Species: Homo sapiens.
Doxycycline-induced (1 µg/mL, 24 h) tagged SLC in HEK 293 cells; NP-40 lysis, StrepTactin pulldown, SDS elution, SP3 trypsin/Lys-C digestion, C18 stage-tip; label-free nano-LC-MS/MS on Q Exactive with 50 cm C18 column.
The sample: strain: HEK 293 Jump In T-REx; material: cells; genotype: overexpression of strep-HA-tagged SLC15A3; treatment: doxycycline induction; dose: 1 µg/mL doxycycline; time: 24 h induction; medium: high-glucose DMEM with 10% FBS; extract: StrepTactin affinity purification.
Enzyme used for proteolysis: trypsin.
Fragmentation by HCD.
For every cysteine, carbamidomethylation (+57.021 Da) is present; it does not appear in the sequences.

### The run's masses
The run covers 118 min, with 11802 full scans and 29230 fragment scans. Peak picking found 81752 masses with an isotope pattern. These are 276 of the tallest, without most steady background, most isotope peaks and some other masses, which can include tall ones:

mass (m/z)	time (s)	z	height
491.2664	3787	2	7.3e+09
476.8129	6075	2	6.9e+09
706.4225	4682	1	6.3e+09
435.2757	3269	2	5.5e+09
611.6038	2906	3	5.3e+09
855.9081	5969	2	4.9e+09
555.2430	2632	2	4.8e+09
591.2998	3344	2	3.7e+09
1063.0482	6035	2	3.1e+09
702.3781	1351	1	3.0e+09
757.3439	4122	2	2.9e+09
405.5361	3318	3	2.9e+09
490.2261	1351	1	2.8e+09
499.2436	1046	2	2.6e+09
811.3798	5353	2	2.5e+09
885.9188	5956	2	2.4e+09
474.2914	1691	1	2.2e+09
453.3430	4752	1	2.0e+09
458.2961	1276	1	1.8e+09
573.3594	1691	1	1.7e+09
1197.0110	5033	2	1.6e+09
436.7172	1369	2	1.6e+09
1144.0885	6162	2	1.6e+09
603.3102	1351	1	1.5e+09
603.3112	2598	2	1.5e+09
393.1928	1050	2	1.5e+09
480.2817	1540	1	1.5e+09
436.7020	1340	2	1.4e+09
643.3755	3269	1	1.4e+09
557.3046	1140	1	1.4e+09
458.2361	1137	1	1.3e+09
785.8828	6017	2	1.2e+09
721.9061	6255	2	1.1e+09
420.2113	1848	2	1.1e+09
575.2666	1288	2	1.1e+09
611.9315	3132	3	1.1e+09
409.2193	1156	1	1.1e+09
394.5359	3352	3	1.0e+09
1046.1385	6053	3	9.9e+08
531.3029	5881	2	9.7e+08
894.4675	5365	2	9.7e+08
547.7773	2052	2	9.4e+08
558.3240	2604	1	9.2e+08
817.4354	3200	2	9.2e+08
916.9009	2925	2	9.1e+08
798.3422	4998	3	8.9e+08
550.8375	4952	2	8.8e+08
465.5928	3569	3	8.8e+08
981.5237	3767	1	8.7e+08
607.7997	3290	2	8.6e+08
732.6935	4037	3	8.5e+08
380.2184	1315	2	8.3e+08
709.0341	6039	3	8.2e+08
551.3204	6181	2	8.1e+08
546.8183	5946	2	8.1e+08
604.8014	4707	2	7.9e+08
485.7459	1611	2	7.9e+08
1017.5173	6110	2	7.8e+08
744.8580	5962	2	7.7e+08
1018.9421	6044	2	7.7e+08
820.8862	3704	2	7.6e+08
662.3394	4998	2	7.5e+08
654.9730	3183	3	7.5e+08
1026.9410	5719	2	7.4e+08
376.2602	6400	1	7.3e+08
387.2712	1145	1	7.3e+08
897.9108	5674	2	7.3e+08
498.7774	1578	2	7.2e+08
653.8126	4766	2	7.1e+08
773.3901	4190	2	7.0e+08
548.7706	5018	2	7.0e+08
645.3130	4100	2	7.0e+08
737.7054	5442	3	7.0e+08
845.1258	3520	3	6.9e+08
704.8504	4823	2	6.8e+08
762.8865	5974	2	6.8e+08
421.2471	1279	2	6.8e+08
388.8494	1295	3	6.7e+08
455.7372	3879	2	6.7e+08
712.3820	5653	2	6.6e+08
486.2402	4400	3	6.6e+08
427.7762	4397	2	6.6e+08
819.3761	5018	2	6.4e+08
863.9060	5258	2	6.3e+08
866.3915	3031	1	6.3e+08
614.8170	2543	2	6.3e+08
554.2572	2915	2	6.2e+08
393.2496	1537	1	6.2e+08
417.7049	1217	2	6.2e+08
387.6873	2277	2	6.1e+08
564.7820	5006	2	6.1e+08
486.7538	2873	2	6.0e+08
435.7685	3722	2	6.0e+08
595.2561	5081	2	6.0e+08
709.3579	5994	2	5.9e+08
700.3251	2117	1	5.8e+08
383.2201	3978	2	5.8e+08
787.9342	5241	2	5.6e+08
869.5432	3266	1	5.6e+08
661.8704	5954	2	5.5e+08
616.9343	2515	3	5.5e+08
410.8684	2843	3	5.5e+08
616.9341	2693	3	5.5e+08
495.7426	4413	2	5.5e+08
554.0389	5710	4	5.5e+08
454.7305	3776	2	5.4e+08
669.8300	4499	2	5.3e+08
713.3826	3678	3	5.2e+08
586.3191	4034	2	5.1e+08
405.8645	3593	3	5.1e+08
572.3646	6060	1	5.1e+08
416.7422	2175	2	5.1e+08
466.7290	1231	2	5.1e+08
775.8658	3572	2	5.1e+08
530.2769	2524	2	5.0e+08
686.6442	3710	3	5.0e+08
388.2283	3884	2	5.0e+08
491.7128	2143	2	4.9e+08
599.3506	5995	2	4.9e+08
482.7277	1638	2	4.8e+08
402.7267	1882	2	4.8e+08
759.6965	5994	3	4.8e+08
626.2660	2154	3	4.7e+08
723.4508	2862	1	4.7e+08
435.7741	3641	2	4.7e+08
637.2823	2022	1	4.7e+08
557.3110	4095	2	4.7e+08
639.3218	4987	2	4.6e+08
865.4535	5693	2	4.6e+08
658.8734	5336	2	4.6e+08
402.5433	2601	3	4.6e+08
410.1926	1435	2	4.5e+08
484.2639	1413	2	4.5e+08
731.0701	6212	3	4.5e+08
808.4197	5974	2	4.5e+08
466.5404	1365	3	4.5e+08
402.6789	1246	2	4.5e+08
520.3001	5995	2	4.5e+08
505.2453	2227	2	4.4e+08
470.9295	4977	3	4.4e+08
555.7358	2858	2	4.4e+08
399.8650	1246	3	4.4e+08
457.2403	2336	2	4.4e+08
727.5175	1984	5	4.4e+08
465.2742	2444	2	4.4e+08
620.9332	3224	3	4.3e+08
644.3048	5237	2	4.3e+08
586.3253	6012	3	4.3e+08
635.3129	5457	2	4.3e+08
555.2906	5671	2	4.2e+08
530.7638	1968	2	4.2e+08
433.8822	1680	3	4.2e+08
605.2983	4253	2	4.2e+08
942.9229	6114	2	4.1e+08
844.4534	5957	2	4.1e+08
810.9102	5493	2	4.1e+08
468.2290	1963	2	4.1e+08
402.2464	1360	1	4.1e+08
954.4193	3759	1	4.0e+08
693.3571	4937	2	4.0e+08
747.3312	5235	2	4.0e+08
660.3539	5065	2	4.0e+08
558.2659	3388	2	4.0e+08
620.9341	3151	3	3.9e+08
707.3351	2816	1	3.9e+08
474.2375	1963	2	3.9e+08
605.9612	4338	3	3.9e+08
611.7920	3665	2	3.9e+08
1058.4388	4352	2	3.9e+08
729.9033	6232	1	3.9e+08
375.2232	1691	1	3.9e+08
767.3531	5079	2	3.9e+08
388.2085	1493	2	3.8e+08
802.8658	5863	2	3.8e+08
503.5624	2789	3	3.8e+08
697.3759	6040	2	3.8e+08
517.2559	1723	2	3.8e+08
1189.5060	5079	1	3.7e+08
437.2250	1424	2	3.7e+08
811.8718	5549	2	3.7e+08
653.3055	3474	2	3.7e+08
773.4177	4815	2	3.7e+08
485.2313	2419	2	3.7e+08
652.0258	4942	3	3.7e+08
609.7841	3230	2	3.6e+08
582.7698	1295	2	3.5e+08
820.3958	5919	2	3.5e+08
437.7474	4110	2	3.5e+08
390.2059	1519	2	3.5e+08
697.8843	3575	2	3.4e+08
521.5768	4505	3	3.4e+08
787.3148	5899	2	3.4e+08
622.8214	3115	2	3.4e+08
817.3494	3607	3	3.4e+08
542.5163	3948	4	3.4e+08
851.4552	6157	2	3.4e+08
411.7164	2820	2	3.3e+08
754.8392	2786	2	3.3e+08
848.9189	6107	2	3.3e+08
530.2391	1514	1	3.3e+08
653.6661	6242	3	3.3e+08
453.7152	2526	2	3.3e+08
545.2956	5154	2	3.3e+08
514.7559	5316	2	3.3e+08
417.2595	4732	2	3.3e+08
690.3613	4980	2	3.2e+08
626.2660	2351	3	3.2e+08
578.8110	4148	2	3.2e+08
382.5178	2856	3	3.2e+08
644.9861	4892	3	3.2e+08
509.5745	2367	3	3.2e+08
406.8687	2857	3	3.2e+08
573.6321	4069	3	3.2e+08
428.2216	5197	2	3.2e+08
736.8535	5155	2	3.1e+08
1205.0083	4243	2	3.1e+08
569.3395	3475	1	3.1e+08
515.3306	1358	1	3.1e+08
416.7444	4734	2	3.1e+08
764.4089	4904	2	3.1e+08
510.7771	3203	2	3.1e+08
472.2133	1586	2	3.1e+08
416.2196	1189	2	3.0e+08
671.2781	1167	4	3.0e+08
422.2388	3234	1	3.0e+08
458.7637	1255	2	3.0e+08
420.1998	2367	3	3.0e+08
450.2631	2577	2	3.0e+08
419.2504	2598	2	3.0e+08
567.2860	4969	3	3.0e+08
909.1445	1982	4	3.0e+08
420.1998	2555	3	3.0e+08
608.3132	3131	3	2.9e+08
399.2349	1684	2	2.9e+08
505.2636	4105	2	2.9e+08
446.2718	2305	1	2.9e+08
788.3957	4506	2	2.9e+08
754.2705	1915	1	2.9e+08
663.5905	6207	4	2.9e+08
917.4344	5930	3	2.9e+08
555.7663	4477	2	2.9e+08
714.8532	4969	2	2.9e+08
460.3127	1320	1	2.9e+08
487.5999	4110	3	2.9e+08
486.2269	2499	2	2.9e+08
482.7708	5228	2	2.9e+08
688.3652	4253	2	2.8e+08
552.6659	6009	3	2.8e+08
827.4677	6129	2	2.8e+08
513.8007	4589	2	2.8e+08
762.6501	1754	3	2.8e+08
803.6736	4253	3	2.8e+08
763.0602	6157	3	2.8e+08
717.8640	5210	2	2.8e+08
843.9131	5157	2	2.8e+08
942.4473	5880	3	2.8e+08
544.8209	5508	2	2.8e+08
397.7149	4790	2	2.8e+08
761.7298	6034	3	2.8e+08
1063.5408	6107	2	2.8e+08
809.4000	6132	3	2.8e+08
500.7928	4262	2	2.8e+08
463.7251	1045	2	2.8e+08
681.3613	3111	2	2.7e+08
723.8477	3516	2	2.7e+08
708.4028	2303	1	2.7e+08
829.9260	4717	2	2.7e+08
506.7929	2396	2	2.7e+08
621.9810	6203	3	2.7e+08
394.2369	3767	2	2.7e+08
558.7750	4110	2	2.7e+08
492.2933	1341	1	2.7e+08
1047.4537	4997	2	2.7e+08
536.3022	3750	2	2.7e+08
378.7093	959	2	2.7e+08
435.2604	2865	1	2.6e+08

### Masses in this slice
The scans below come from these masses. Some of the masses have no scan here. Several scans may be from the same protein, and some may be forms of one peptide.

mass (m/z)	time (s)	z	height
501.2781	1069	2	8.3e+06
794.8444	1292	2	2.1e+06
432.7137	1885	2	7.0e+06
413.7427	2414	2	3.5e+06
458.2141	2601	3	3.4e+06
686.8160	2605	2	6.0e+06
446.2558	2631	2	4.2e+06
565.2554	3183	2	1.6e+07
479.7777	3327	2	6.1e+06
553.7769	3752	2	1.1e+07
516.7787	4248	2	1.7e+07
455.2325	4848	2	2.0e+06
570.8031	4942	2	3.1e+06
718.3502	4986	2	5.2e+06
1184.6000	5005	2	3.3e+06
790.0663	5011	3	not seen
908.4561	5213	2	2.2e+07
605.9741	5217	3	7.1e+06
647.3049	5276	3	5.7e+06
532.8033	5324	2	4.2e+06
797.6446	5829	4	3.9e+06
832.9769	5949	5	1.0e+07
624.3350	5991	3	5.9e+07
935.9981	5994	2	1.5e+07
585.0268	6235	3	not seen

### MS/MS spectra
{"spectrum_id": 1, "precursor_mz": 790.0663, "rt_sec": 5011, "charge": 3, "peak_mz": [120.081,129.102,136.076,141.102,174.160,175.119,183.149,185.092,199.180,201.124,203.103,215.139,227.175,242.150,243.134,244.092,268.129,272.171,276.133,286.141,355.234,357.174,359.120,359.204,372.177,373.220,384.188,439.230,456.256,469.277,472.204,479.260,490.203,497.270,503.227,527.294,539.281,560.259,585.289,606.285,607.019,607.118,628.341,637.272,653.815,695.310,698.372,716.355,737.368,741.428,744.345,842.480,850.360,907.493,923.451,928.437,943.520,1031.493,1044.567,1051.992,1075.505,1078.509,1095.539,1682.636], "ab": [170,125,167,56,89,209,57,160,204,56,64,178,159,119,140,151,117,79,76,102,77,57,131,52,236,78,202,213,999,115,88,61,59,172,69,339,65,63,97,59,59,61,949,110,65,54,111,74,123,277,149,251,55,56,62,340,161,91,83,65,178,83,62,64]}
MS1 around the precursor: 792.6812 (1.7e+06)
Interpreted peaks:
136.076 → imm. Y
175.119 → y1
185.092 → int. PS
199.180 → a2
201.124 → int. IS
203.103 → int. TT
215.139 → int. TI
227.175 → b2
242.150 → int. LQ
244.092 → int. QD
355.234 → b3
357.174 → int. LQD
359.120 → int. QDD
359.204 → y3
439.230 → y4-NH3
456.256 → y4
472.204 → int. LQDD
527.294 → y5
585.289 → b5
628.341 → y6
698.372 → b6
741.428 → y7
842.480 → y8
943.520 → y9
1044.567 → y10
Peptide: LLQDDISSSYTTTTTITAPPSR
How sure: 99%
Close rivals: none in contention

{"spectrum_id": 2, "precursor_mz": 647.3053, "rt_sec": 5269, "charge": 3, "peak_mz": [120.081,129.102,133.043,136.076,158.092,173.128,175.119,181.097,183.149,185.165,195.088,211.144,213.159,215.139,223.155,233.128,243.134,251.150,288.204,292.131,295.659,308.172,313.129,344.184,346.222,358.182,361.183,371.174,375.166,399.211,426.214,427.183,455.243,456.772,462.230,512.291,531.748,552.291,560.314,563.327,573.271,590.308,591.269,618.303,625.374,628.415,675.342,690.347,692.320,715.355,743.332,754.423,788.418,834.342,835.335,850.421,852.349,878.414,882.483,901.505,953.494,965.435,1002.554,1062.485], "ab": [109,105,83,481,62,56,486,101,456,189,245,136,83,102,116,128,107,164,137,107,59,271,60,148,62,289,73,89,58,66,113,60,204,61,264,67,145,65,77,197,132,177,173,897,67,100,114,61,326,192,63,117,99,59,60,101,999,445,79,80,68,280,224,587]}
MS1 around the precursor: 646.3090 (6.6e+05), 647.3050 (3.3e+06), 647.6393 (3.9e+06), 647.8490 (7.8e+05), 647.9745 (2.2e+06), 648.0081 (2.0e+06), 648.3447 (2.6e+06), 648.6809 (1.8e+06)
Interpreted peaks:
120.081 → imm. F
133.043 → imm. C(cam)
136.076 → imm. Y
158.092 → y1-NH3
175.119 → y1
181.097 → y3++
183.149 → int. PI-CO
195.088 → b2
211.144 → int. PI
223.155 → int. HL-CO
251.150 → int. HL
308.172 → b3
358.182 → b6++
361.183 → y3
371.174 → int. PIC
455.243 → b4
462.230 → y4
531.748 → y9++
590.308 → a5
591.269 → y5
618.303 → b5
692.320 → y6
715.355 → b6
743.332 → y12++
834.342 → y7-H2O
850.421 → a7
852.349 → y7
878.414 → b7
965.435 → y8
1062.485 → y9
Peptide: GHLFYPYPICTETADR
How sure: 99%
Close rivals: none in contention
Likely also present: YQTLLDSIQGR/2 at m/z 647.34, with b2 292.131, y5 560.314, y6 675.342, y8 901.505, y9 1002.554

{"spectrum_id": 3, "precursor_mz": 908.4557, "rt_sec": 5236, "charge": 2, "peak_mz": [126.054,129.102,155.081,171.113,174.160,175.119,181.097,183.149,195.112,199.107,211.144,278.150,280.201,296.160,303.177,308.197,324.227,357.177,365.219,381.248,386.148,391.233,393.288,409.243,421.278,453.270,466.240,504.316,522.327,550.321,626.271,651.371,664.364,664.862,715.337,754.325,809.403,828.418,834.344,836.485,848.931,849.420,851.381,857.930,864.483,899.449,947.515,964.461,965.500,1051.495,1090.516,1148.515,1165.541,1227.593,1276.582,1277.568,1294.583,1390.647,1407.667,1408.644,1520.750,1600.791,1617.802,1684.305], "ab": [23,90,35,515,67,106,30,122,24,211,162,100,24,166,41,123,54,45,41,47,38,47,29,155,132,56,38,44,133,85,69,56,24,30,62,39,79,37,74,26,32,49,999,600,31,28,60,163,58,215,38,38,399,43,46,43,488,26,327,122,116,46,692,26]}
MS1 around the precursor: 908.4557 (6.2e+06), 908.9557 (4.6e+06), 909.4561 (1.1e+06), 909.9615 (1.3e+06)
Interpreted peaks:
171.113 → a2
175.119 → y1
181.097 → b2-H2O
183.149 → int. PL-CO
195.112 → int. PP
199.107 → b2
211.144 → int. PL
278.150 → b3-H2O
296.160 → b3
303.177 → y2
308.197 → int. PPL
324.227 → int. PLL
357.177 → int. LEN
381.248 → a4
386.148 → int. PQC
391.233 → b4-H2O
409.243 → b4
421.278 → int. PPLL
453.270 → int. PLLE
466.240 → y3
504.316 → b5-H2O
522.327 → b5
550.321 → int. PPLLE
626.271 → y4
651.371 → b6
664.364 → int. PPLLEN
754.325 → y5
809.403 → y13++
848.931 → y14-H2O++
849.420 → y14-NH3++
851.381 → y6
857.930 → y14++
899.449 → precursor-H2O++
947.515 → b9-H2O
964.461 → y7
1051.495 → y8
1148.515 → y9-NH3
1165.541 → y9
1276.582 → y10-H2O
1294.583 → y10
1390.647 → y11-NH3
1407.667 → y11
1520.750 → y12
1617.802 → y13
Peptide: TPPLLENSLPQCYQR
How sure: 99%
Close rivals: none in contention

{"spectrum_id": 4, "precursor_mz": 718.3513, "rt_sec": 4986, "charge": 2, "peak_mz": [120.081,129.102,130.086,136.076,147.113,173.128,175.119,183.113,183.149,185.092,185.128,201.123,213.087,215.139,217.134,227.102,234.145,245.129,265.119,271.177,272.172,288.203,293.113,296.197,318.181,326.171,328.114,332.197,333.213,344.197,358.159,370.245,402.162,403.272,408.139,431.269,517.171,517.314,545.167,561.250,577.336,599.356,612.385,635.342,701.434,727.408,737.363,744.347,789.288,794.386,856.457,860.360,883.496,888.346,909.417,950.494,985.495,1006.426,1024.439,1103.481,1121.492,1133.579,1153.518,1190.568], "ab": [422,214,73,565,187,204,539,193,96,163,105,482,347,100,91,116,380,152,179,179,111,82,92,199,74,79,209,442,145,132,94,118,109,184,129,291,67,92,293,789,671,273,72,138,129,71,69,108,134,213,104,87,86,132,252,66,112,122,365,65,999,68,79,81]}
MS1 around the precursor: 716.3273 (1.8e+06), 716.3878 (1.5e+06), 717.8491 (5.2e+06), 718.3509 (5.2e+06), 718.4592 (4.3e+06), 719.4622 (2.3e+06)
Interpreted peaks:
120.081 → imm. F
129.102 → y1-H2O
130.086 → y1-NH3
147.113 → y1
173.128 → a2
183.113 → b2-H2O
185.092 → int. PD-CO
201.123 → b2
213.087 → int. PD
217.134 → int. PF-CO
234.145 → y2
245.129 → int. PF
296.197 → b3-H2O
326.171 → int. IPD
328.114 → int. PDD
333.213 → y3
344.197 → int. PFV
545.167 → int. PDDGC
561.250 → y10++
577.336 → y5
737.363 → y6
794.386 → y7
909.417 → y8
1006.426 → y9-H2O
1024.439 → y9
1103.481 → y10-H2O
1121.492 → y10
Peptide: ISIPDDGCPFVSK selected as M+1
How sure: 99%
Close rivals: none in contention

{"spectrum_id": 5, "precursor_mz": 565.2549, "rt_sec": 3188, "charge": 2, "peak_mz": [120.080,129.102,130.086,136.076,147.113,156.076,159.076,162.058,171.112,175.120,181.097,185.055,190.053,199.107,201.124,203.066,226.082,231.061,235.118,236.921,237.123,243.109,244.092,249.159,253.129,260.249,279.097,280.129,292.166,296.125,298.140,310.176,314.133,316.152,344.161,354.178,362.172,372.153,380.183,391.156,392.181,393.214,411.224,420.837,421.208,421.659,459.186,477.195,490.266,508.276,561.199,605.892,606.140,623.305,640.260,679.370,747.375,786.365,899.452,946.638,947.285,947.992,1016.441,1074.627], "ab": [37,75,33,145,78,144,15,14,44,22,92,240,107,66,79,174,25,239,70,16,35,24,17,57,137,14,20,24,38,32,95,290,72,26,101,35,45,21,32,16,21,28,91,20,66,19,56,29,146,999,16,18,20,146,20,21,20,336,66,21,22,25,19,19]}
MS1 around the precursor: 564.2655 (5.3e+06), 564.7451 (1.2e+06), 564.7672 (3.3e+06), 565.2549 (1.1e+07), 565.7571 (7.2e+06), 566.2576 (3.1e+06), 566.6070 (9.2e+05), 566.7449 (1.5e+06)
Interpreted peaks:
129.102 → y1-H2O
130.086 → y1-NH3
136.076 → imm. Y
147.113 → y1
171.112 → int. PT-CO
181.097 → int. PT-H2O
199.107 → int. PT
203.066 → a2
231.061 → b2
279.097 → int. YD
292.166 → y2-H2O
296.125 → int. DPT-H2O
310.176 → y2
314.133 → int. DPT
316.152 → a3
344.161 → int. PTY-H2O
362.172 → int. PTY
392.181 → int. DIY
393.214 → y3-H2O
411.224 → y3
477.195 → int. YDPT
490.266 → y4-H2O
508.276 → y4
623.305 → y5
786.365 → y6
899.452 → y7
Peptide: DDIYDPTYK
How sure: 99%
Close rivals: none in contention

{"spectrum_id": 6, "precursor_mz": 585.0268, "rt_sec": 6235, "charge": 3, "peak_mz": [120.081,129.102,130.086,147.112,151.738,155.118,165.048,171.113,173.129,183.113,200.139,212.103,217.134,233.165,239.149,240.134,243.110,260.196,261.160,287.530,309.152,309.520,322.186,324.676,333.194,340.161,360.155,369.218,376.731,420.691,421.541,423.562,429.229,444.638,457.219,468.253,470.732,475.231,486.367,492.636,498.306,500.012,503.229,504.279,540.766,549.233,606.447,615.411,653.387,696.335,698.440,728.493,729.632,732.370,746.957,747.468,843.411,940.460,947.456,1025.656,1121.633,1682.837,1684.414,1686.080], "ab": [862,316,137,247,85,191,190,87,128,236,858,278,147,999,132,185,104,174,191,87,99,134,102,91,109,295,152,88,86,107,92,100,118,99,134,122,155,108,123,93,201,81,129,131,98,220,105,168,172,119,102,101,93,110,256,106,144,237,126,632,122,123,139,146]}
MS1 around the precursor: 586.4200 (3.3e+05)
Interpreted peaks:
120.081 → imm. F
129.102 → y1-H2O
130.086 → y1-NH3
147.112 → y1
233.165 → a2
260.196 → y2
261.160 → b2
340.161 → int. PNQ
468.253 → int. PNQK
486.367 → y4
498.306 → y13+++
504.279 → b9-H2O++
615.411 → y5
653.387 → int. PTVLEL
698.440 → y12++
728.493 → y6
746.957 → y13++
1025.656 → y9
1121.633 → b10-NH3
Peptide: IFPNQKPTVLELILK
How sure: 99%
Close rivals: none in contention

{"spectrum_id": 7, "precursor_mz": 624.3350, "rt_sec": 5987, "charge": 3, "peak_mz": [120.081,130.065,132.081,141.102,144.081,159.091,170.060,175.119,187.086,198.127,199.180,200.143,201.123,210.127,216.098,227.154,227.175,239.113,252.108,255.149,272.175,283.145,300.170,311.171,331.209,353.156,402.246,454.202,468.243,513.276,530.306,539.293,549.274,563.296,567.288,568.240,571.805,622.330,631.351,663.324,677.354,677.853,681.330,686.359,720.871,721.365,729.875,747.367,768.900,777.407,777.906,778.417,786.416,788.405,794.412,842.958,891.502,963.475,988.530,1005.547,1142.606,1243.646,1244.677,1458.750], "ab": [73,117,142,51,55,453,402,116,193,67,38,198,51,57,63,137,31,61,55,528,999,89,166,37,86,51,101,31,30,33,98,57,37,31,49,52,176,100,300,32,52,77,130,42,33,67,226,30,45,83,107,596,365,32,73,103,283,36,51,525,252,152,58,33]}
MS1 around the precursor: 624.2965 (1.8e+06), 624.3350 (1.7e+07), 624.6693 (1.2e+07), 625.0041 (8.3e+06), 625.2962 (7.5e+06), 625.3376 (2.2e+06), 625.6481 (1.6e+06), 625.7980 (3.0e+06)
Interpreted peaks:
120.081 → imm. F
159.091 → imm. W
175.119 → y1
199.180 → int. IL-CO
201.123 → int. LS
216.098 → int. SQ
227.175 → int. IL
239.113 → int. TH
252.108 → int. HN
272.175 → a2
300.170 → b2
331.209 → y3
353.156 → int. THN
402.246 → y4
454.202 → int. SQTH
513.276 → y5-NH3
530.306 → y5
563.296 → y10-NH3++
571.805 → y10++
622.330 → y11++
631.351 → y6
677.354 → y12-H2O++
677.853 → y12-H2O++ isotope
686.359 → y12++
720.871 → y13-H2O++
721.365 → y13-NH3++
729.875 → y13++
777.407 → y14-H2O++
777.906 → y14-NH3++
778.417 → y7
786.416 → y14++
842.958 → y15++
891.502 → y8
963.475 → b8-NH3
1005.547 → y9
1142.606 → y10
1243.646 → y11
1458.750 → y13
Peptide: WILSQTHNIFTQAGVR
How sure: 99%
Close rivals: none in contention

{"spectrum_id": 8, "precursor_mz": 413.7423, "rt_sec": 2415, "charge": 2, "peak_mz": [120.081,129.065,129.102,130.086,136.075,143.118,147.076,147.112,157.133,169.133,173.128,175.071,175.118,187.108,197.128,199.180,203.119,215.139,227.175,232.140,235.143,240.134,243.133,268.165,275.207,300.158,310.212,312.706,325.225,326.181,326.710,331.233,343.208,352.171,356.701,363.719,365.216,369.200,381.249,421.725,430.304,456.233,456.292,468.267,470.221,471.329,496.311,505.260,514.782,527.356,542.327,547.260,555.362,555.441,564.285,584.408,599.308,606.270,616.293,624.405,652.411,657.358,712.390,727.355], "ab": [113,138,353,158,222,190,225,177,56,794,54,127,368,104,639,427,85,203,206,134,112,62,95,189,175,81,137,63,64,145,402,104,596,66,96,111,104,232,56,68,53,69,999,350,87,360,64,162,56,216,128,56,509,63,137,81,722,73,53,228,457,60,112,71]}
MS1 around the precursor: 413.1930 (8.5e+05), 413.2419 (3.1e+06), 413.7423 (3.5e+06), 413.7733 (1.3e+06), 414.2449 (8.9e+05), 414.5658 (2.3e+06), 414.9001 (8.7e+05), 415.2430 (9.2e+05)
Interpreted peaks:
147.076 → a2
175.071 → b2
175.118 → y1
310.212 → int. PVL
326.181 → y3-NH3
326.710 → y6++
343.208 → y3
381.249 → int. VLPA
456.292 → y4
555.362 → y5
652.411 → y6
Peptide: SSPVLPAR
How sure: 85%
Close rivals: none in contention

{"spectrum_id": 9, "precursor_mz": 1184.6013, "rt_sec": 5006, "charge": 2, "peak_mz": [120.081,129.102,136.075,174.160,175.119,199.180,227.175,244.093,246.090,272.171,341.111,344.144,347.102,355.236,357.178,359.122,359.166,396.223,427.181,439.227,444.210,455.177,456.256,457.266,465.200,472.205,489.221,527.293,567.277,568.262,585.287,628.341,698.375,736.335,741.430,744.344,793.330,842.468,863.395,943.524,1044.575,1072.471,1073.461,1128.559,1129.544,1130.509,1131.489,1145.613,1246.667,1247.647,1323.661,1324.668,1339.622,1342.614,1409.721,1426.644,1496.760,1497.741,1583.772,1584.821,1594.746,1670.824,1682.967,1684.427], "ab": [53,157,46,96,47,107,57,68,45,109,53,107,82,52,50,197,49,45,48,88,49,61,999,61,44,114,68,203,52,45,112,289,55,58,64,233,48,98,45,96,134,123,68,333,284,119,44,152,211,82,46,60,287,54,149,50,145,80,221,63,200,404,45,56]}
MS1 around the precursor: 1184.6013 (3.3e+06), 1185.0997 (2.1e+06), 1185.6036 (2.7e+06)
The same neutral mass as scan 1, at another charge and at about the same time. The peaks in common include scan 1's y1, y4, y5, y6, y7, y8, y9 and y10.
Interpreted peaks:
136.075 → imm. Y
175.119 → y1
199.180 → a2
227.175 → b2
244.093 → int. QD
344.144 → int. DDI
355.236 → b3
357.178 → int. LQD
359.122 → int. QDD
439.227 → y4-NH3
456.256 → y4
472.205 → int. LQDD
527.293 → y5
567.277 → b5-H2O
568.262 → b5-NH3
585.287 → b5
628.341 → y6
698.375 → b6
741.430 → y7
842.468 → y8
943.524 → y9
1044.575 → y10
1145.613 → y11
1246.667 → y12
1409.721 → y13
1496.760 → y14
1583.772 → y15
1670.824 → y16
Peptide: LLQDDISSSYTTTTTITAPPSR
How sure: 99%
Close rivals: none in contention

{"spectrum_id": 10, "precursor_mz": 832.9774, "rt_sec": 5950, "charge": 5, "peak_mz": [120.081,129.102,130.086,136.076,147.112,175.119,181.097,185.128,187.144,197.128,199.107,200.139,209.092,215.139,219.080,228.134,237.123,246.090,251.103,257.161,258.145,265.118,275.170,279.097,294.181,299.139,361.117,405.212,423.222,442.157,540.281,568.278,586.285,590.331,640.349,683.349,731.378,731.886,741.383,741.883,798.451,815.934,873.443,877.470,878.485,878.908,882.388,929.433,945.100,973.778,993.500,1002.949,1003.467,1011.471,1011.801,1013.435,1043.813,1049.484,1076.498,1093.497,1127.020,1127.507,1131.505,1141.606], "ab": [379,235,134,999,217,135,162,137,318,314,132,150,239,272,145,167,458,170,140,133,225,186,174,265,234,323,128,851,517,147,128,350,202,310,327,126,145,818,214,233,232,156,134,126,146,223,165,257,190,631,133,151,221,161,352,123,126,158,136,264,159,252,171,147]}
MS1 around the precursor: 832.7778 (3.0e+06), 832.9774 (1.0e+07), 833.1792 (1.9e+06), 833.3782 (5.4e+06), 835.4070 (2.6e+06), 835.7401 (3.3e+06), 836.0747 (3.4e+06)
Interpreted peaks:
120.081 → imm. F
129.102 → y1-H2O
130.086 → y1-NH3
136.076 → imm. Y
147.112 → y1
185.128 → int. AI
187.144 → int. LT-CO
197.128 → int. LT-H2O
199.107 → a2
200.139 → int. NL-CO
209.092 → b2-H2O
215.139 → int. LT
228.134 → int. NL
237.123 → int. TY-CO
246.090 → int. MN
251.103 → int. YD-CO
257.161 → y2-H2O
258.145 → y2-NH3
265.118 → int. TY
275.170 → y2
279.097 → int. YD
361.117 → int. DMN
423.222 → b4-H2O
442.157 → int. YYD
590.331 → y5
640.349 → y11++
741.383 → y13++
741.883 → y13++ isotope
873.443 → y8
878.908 → y15++
882.388 → b7
929.433 → y16++
973.778 → y25+++
1011.471 → y26+++
1011.801 → y26+++ isotope
1013.435 → b8
1049.484 → y27+++
1076.498 → y18++
1127.020 → y19++
1131.505 → y29+++
Peptide: EPLTYYDMNLSAQDHQTFFTCDSDHLRPADAIMQK selected as M+2
How sure: 65%
Close rivals: EPLTYYDMN[+0.9840]LSAQDHQTFFTCDSDHLRPADAIMQK selected as M+1 (15%)

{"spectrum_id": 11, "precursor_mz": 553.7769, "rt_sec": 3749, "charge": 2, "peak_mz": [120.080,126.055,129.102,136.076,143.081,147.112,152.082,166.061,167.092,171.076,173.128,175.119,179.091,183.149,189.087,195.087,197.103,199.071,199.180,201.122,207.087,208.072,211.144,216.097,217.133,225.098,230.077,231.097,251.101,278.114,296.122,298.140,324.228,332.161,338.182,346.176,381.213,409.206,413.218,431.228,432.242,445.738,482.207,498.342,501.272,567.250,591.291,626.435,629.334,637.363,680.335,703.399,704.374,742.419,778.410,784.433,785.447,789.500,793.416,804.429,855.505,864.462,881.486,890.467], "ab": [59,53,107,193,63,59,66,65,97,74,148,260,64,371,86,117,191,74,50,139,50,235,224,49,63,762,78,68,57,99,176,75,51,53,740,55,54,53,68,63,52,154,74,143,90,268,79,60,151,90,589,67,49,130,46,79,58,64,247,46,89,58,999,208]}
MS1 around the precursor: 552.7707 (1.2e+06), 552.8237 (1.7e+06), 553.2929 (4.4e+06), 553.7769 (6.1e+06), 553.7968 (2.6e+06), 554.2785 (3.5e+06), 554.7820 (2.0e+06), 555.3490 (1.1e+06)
Interpreted peaks:
136.076 → imm. Y
175.119 → y1
189.087 → a2
199.071 → b2-H2O
296.122 → b3-H2O
324.228 → int. PLL
332.161 → y5-NH3++
338.182 → y2
409.206 → b4-H2O
445.738 → y7++
567.250 → y4
680.335 → y5
793.416 → y6
890.467 → y7
Peptide: ESPLLNDYR
How sure: 99%
Close rivals: none in contention

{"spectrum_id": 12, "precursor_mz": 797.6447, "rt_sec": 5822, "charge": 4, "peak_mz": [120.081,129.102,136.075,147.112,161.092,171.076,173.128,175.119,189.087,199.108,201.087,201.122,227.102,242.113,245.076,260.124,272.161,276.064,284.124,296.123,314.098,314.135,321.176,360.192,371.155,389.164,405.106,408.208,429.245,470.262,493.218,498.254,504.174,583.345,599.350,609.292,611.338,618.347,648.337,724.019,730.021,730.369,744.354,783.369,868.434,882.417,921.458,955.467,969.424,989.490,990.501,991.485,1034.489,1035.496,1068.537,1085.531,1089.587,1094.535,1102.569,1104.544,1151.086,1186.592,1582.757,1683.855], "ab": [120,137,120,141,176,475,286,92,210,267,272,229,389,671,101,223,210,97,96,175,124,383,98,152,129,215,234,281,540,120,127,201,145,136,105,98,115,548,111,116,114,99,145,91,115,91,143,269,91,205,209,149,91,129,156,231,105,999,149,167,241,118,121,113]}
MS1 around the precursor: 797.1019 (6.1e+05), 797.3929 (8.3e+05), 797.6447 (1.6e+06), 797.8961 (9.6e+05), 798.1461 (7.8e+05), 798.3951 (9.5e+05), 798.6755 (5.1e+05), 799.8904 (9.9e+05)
Interpreted peaks:
120.081 → imm. F
129.102 → y1-H2O
136.075 → imm. Y
147.112 → y1
161.092 → y3++
171.076 → b2-H2O
173.128 → int. SL-CO
189.087 → b2
199.108 → int. EP-CO
201.087 → int. AE
201.122 → int. SL
227.102 → int. EP
242.113 → b3-H2O
260.124 → b3
272.161 → int. SLA
296.123 → int. PES-H2O
314.135 → int. PES
321.176 → y3
371.155 → b4-H2O
389.164 → b4
408.208 → y4
498.254 → int. PESLA
611.338 → int. PESLAL
618.347 → y6
730.021 → y20+++
783.369 → y14-NH3++
868.434 → y8
955.467 → y9
1068.537 → y10
1085.531 → y20-H2O++
1094.535 → y20++
1151.086 → y21++
1186.592 → y22++
1582.757 → y14
Peptide: TSAEPESLALPSNGHIFEHTLSSYPISSSK selected as M+1
How sure: 90%
Close rivals: none in contention

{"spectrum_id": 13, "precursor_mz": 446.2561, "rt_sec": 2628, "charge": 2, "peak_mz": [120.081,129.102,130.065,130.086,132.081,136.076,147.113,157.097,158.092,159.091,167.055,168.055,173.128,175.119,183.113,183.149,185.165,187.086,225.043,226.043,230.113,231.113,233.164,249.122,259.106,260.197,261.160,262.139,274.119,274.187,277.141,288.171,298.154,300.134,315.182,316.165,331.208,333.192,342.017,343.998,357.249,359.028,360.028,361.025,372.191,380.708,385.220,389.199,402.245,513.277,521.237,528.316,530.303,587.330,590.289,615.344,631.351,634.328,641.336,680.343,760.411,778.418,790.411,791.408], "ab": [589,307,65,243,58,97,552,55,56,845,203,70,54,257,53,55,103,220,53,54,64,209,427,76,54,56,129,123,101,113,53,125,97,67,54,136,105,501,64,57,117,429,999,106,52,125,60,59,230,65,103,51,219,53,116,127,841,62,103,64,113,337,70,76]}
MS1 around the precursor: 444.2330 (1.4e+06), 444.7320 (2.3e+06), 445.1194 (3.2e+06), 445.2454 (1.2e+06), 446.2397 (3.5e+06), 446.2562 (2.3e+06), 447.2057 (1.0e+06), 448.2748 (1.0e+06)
Compared with scan 7, the neutral mass is about 979.49 Da lighter. The peaks in common include that scan's y1, y3, y4, y5, y6 and y7.
Interpreted peaks:
120.081 → imm. F
158.092 → y1-NH3
175.119 → y1
233.164 → a2
261.160 → b2
274.187 → y2
331.208 → y3
380.708 → y7-H2O++
385.220 → y4-NH3
402.245 → y4
513.277 → y5-NH3
530.303 → y5
631.351 → y6
760.411 → y7-H2O
778.418 → y7
Peptide: IFTQAGVR
How sure: 99%
Close rivals: none in contention

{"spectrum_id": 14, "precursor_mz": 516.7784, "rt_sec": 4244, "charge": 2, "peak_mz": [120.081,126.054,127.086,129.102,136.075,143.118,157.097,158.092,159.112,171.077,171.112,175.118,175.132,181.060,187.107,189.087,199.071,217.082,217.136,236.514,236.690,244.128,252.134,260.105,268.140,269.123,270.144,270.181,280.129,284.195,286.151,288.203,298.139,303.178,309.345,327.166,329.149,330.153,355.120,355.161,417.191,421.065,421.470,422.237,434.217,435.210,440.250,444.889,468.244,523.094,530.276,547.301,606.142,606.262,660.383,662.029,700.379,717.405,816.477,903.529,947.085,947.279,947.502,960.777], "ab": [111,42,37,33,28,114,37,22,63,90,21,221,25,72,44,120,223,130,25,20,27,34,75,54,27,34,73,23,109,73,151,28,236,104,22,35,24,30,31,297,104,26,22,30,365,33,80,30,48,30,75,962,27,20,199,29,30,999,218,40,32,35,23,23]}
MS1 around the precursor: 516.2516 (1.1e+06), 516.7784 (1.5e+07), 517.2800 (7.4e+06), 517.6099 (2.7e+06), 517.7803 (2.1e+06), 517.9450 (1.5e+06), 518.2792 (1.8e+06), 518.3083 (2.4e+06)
Interpreted peaks:
129.102 → int. VG-CO
143.118 → int. GI-CO
157.097 → int. VG
158.092 → y1-NH3
159.112 → int. SV-CO
171.112 → int. GI
175.118 → y1
187.107 → int. SV
189.087 → a2
199.071 → b2-H2O
217.082 → b2
244.128 → int. SVG
260.105 → int. MQ
270.181 → int. VGI
284.195 → int. GIL
286.151 → y2-NH3
298.139 → b3-H2O
303.178 → y2
355.161 → b4-H2O
417.191 → y3-NH3
434.217 → y3
468.244 → b5-H2O
530.276 → y4-NH3
547.301 → y4
660.383 → y5
700.379 → y6-NH3
717.405 → y6
816.477 → y7
Peptide: ESVGILMQR
How sure: 99%
Close rivals: none in contention

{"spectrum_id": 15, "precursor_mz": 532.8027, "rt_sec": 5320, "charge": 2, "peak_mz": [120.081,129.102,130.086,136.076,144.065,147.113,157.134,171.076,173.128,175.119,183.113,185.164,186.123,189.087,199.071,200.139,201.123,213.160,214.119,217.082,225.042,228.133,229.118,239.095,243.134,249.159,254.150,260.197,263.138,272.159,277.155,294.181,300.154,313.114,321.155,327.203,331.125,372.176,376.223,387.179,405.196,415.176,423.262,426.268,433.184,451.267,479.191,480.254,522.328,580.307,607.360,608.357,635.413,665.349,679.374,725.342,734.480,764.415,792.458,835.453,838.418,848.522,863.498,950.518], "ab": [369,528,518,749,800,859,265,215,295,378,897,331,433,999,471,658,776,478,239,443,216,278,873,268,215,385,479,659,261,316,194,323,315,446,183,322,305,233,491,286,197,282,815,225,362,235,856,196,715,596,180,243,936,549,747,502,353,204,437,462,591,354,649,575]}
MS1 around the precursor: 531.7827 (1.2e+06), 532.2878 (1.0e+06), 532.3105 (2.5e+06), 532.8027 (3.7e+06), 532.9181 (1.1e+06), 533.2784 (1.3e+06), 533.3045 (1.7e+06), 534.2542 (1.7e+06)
Interpreted peaks:
129.102 → y1-H2O
130.086 → y1-NH3
136.076 → imm. Y
147.113 → y1
189.087 → a2
199.071 → b2-H2O
217.082 → b2
260.197 → y2
313.114 → b3-H2O
327.203 → int. NVL
331.125 → b3
376.223 → int. LVY
423.262 → y3
426.268 → int. NVLV
522.328 → y4
635.413 → y5
734.480 → y6
848.522 → y7
Peptide: DTNVLVYIK
How sure: 99%
Close rivals: none in contention
Likely also present: LDAVLEEFK/2 at m/z 532.29, with b2 229.118, y2 294.181, b3 300.154, y5 665.349, y6 764.415, y7 835.453

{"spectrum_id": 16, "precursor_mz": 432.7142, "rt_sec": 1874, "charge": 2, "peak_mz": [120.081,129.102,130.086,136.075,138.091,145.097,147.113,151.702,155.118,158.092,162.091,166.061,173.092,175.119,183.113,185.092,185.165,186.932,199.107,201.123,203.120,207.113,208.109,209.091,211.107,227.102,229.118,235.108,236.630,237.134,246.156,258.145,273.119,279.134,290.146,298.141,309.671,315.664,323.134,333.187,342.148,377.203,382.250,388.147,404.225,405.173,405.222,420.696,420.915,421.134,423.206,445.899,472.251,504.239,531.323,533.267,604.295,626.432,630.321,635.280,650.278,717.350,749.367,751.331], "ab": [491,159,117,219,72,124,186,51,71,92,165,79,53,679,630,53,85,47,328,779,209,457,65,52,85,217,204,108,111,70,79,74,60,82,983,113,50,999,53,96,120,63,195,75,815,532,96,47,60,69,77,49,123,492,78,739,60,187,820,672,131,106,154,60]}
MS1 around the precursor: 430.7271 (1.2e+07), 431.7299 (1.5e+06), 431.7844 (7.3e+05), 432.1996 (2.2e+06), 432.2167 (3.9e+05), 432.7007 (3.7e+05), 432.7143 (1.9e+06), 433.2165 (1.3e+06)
Interpreted peaks:
120.081 → imm. F
158.092 → y1-NH3
175.119 → y1
207.113 → a2
235.108 → b2
298.141 → int. PEA
315.664 → y6++
333.187 → y3
404.225 → y4
533.267 → y5
630.321 → y6
717.350 → y7
Peptide: FSPEAASR
How sure: 99%
Close rivals: none in contention

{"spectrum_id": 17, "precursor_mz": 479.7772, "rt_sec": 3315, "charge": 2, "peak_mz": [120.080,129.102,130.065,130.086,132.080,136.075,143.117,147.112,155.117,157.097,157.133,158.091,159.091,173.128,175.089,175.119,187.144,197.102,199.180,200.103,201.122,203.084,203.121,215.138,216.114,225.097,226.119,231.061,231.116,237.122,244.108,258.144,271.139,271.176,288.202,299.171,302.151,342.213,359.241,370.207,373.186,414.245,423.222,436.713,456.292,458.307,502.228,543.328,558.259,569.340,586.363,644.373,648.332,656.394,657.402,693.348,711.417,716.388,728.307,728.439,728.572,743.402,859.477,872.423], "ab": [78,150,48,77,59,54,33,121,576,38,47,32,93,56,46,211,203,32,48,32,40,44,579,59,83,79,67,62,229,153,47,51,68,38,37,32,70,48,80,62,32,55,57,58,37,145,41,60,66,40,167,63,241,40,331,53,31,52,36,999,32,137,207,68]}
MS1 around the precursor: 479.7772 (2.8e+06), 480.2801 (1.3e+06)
Interpreted peaks:
158.091 → y1-NH3
175.089 → int. MA-CO
175.119 → y1
200.103 → int. AQ
203.084 → int. MA
203.121 → a2
231.116 → b2
271.139 → int. AAQ
271.176 → y2-NH3
288.202 → y2
299.171 → int. AQV
302.151 → b3
342.213 → y3-NH3
359.241 → y3
370.207 → int. AAQV
373.186 → b4
458.307 → y4
569.340 → y5-NH3
586.363 → y5
657.402 → y6
711.417 → y7-NH3
728.439 → y7
859.477 → y8
Peptide: VMAAQVALR
How sure: 99%
Close rivals: none in contention

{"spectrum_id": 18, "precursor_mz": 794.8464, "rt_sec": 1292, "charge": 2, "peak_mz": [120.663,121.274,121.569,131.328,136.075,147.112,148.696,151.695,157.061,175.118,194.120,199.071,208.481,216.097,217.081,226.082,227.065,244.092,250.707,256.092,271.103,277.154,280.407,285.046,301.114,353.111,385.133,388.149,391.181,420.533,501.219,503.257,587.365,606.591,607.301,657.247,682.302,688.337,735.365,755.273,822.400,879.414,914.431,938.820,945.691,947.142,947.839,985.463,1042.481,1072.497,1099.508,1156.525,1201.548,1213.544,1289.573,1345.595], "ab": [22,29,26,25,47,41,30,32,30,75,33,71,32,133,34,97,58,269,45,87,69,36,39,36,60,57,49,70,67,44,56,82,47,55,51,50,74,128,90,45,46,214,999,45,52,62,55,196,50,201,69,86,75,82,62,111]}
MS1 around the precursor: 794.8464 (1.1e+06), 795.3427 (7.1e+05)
Interpreted peaks:
175.118 → y1
199.071 → int. SE-H2O
216.097 → a2
217.081 → int. SE
226.082 → b2-H2O
227.065 → b2-NH3
244.092 → b2
301.114 → b3
388.149 → b4
503.257 → y4
657.247 → b7-H2O
688.337 → y6
914.431 → y8
985.463 → y9
1072.497 → y10
1201.548 → y11
1345.595 → y13
Peptide: NEGSESAPEGQAQQ[+0.9840]R
How sure: 55%
Close rivals: NEGSESAPEGQAQ[+0.9840]QR (40%)

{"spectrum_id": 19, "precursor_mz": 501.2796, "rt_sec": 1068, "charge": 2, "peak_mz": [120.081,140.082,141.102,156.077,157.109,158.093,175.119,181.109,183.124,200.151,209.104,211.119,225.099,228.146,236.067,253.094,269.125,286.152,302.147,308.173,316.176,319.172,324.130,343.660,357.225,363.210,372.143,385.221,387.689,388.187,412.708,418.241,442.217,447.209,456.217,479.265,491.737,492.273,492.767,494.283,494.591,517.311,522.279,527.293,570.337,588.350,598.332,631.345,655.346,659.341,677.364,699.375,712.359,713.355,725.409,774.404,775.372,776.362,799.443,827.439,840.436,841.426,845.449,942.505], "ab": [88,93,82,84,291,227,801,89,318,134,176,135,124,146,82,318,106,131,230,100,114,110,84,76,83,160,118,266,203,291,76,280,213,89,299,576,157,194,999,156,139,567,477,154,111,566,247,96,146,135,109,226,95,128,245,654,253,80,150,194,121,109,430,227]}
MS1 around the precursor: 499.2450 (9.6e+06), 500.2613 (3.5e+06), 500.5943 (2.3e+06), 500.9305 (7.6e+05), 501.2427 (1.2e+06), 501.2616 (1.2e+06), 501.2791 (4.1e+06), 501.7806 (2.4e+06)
Interpreted peaks:
157.109 → y1-H2O
158.093 → y1-NH3
175.119 → y1
200.151 → a2
211.119 → b2-NH3
228.146 → b2
286.152 → y2-NH3
308.173 → b3-NH3
492.273 → precursor-H2O++
492.767 → precursor-NH3++
527.293 → b5
570.337 → a6
598.332 → b6
677.364 → y6
699.375 → b7
799.443 → a8
827.439 → b8
845.449 → y8
Peptide: RAPTTATQR
How sure: 99%
Close rivals: none in contention

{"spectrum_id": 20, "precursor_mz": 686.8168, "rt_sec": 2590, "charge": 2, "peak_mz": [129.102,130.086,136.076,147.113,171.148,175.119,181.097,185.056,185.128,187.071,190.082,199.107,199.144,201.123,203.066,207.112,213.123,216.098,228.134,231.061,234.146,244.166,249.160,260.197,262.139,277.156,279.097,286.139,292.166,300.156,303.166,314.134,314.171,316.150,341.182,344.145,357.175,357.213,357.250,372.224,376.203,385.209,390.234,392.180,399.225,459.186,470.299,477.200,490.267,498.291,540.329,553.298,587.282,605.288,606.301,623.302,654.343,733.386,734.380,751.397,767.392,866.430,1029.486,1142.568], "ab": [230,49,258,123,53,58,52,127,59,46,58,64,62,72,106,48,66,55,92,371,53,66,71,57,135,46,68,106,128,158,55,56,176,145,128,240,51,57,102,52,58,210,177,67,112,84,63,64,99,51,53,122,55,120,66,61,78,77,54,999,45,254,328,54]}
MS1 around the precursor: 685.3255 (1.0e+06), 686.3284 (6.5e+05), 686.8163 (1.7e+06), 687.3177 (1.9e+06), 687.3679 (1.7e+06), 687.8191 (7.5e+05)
Against scan 5, this peptide measures about 243.12 Da heavier. The peaks in common include scan 5's b2 and y1. Shifted by that mass: that scan's y2 to 553.298 (y4 here), y3 to 654.343 (y5 here), y4 to 751.397 (y6 here), y5 to 866.430 (y7 here), y6 to 1029.486 (y8 here).
Interpreted peaks:
129.102 → y1-H2O
130.086 → y1-NH3
136.076 → imm. Y
147.113 → y1
181.097 → int. PT-H2O
199.107 → int. PT
203.066 → a2
231.061 → b2
249.160 → int. IY-CO
262.139 → y2
277.156 → int. IY
279.097 → int. YD
292.166 → int. YK
314.134 → int. DPT
316.150 → a3
344.145 → b3
372.224 → y3-H2O
376.203 → y6++
390.234 → y3
392.180 → int. DIY
477.200 → int. YDPT
490.267 → int. PTYK
553.298 → y4
605.288 → int. PTYKD
654.343 → y5
733.386 → y6-H2O
734.380 → y6-NH3
751.397 → y6
866.430 → y7
1029.486 → y8
1142.568 → y9
Peptide: DDIYDPTYKDK
How sure: 99%
Close rivals: none in contention

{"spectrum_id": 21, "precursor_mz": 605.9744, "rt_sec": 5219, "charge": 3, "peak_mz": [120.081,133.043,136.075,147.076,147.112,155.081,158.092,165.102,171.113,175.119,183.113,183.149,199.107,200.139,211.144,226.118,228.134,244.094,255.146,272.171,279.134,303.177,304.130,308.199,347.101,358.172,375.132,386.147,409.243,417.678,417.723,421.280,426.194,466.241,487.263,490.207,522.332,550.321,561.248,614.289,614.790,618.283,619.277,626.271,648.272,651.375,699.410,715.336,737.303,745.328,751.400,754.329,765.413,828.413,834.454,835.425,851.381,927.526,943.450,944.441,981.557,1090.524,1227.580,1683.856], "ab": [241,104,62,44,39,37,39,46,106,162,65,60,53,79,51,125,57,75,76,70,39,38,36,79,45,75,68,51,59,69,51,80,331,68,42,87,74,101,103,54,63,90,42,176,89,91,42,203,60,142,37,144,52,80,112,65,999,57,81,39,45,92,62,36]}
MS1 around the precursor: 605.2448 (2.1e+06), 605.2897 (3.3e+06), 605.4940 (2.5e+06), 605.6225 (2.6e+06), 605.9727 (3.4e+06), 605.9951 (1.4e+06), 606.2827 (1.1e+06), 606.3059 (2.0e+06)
Same neutral mass as scan 3, at another charge and at about the same time. Shared peaks include scan 3's b5, b6, y1, y2, y3, y4, y5 and y6.
Interpreted peaks:
133.043 → imm. C(cam)
136.075 → imm. Y
158.092 → y1-NH3
171.113 → a2
175.119 → y1
183.149 → int. PL-CO
199.107 → b2
211.144 → int. PL
226.118 → int. PQ
244.094 → int. EN
303.177 → y2
308.199 → int. PPL
386.147 → int. PQC
409.243 → b4
417.678 → y6-NH3++
421.280 → int. PPLL
426.194 → y6++
466.241 → y3
522.332 → b5
550.321 → int. PPLLE
626.271 → y4
651.375 → b6
737.303 → y5-NH3
754.329 → y5
765.413 → b7
835.425 → b8-NH3
851.381 → y6
Peptide: TPPLLENSLPQCYQR
How sure: 99%
Close rivals: none in contention
Likely also present: INEMVHFDLPGQEER/3 at m/z 605.29, with b2 228.134, y5 618.283, y6 715.336, y8 943.450, y10 1227.580

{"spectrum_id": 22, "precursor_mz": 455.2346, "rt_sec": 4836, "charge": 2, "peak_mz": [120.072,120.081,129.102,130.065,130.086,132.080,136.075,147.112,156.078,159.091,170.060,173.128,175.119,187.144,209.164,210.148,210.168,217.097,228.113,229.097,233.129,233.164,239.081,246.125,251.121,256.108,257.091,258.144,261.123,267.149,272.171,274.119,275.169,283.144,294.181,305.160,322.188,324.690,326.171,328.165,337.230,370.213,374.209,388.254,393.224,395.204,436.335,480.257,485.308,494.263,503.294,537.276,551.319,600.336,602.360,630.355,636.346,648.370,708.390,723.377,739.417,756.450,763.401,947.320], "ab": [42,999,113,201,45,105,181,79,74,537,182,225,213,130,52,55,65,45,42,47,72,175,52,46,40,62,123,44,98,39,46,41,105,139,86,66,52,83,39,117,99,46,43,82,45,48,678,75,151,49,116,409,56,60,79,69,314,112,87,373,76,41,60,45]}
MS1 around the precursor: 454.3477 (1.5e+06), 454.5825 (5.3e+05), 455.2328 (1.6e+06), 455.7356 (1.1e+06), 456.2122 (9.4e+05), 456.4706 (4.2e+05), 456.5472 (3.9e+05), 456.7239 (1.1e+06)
Interpreted peaks:
120.081 → imm. F
159.091 → imm. W
175.119 → y1
246.125 → a2
256.108 → b2-H2O
274.119 → b2
305.160 → y2-NH3
322.188 → y2
393.224 → y3
480.257 → y4
537.276 → y5
636.346 → y6
723.377 → y7
Peptide: WSVGSAFR
How sure: 99%
Close rivals: none in contention

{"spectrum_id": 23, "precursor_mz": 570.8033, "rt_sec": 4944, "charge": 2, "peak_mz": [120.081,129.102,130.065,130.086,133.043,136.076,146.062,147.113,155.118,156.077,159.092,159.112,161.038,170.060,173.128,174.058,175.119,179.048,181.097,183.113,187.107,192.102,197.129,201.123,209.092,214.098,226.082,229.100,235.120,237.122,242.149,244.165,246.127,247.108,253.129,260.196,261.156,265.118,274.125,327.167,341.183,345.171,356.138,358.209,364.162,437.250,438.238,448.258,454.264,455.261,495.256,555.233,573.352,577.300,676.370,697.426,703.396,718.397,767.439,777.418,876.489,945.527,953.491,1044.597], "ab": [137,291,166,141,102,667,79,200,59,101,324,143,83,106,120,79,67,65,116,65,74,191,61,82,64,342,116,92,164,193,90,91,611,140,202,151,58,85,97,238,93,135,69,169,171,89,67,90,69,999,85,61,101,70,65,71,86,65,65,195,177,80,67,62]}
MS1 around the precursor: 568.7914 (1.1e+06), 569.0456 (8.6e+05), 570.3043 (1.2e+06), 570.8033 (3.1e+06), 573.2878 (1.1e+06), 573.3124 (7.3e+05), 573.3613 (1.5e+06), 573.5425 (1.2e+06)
Interpreted peaks:
129.102 → y1-H2O
130.086 → y1-NH3
136.076 → imm. Y
147.113 → y1
237.122 → a2
247.108 → b2-H2O
260.196 → y2
265.118 → b2
448.258 → y4
577.300 → y5
676.370 → y6
777.418 → y7
876.489 → y8
Peptide: YTVTVEGMIK
How sure: 99%
Close rivals: none in contention

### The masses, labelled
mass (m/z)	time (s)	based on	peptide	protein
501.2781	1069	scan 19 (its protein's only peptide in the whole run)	RAPTTATQR	UBE2J2 (rests on one peptide)
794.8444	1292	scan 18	NEGSESAPEGQAQQ[+0.9840]R (site uncertain)	YBX1
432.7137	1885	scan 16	FSPEAASR	ST7
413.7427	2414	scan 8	SSPVLPAR	DMRT3
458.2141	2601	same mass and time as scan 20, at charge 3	DDIYDPTYKDK	SCD
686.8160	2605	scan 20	DDIYDPTYKDK	SCD
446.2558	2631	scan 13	IFTQAGVR	SLC30A7
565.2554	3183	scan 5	DDIYDPTYK	SCD
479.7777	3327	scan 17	VMAAQVALR	DMRT3 (or a close relative)
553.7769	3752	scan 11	ESPLLNDYR	RTL8A (or a close relative)
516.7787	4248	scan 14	ESVGILMQR	SLC30A7
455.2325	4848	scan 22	WSVGSAFR	DMRT3
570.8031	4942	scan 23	YTVTVEGMIK	TGFBR1
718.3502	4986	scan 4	ISIPDDGCPFVSK selected as M+1	DMRT3
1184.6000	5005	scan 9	LLQDDISSSYTTTTTITAPPSR	SCD
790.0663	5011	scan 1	LLQDDISSSYTTTTTITAPPSR	SCD
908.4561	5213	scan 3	TPPLLENSLPQCYQR	SLC30A7
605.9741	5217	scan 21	TPPLLENSLPQCYQR	SLC30A7
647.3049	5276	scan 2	GHLFYPYPICTETADR	ST7
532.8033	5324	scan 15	DTNVLVYIK	ST7 (or a close relative)
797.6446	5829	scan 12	TSAEPESLALPSNGHIFEHTLSSYPISSSK selected as M+1	DMRT3
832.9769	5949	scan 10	EPLTYYDMNLSAQDHQTFFTCDSDHLRPADAIMQK selected as M+2 (uncertain)	ST7, if the peptide is right
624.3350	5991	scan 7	WILSQTHNIFTQAGVR	SLC30A7
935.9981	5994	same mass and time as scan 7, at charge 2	WILSQTHNIFTQAGVR	SLC30A7
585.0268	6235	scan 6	IFPNQKPTVLELILK	DMRT3

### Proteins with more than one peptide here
- Scans 1, 5, 9 and 20: 3 peptides of Stearoyl-CoA desaturase (SCD, O00767). These scans cover residues 5-26 and 52-62 of its 359 residues.
- Scans 2, 15 and 16: 3 peptides of Suppressor of tumorigenicity 7 protein (ST7, Q9NRC1). These scans cover residues 291-299, 385-392 and 480-495 of its 585 residues. 1 of the peptides could also come from a close relative. Scan 10 may belong here too.
- Scans 3, 7, 13, 14 and 21: 4 peptides of Zinc transporter 7 (SLC30A7, Q8NEW0). These scans cover residues 288-311 and 350-365 of its 376 residues.
- Scans 4, 6, 8, 12, 17 and 22: 6 peptides of Doublesex- and mab-3-related transcription factor 3 (DMRT3, Q9NQL9). These scans cover residues 67-75, 258-272, 298-335, 421-428 and 435-447 of its 472 residues. 1 of the peptides could also come from a close relative.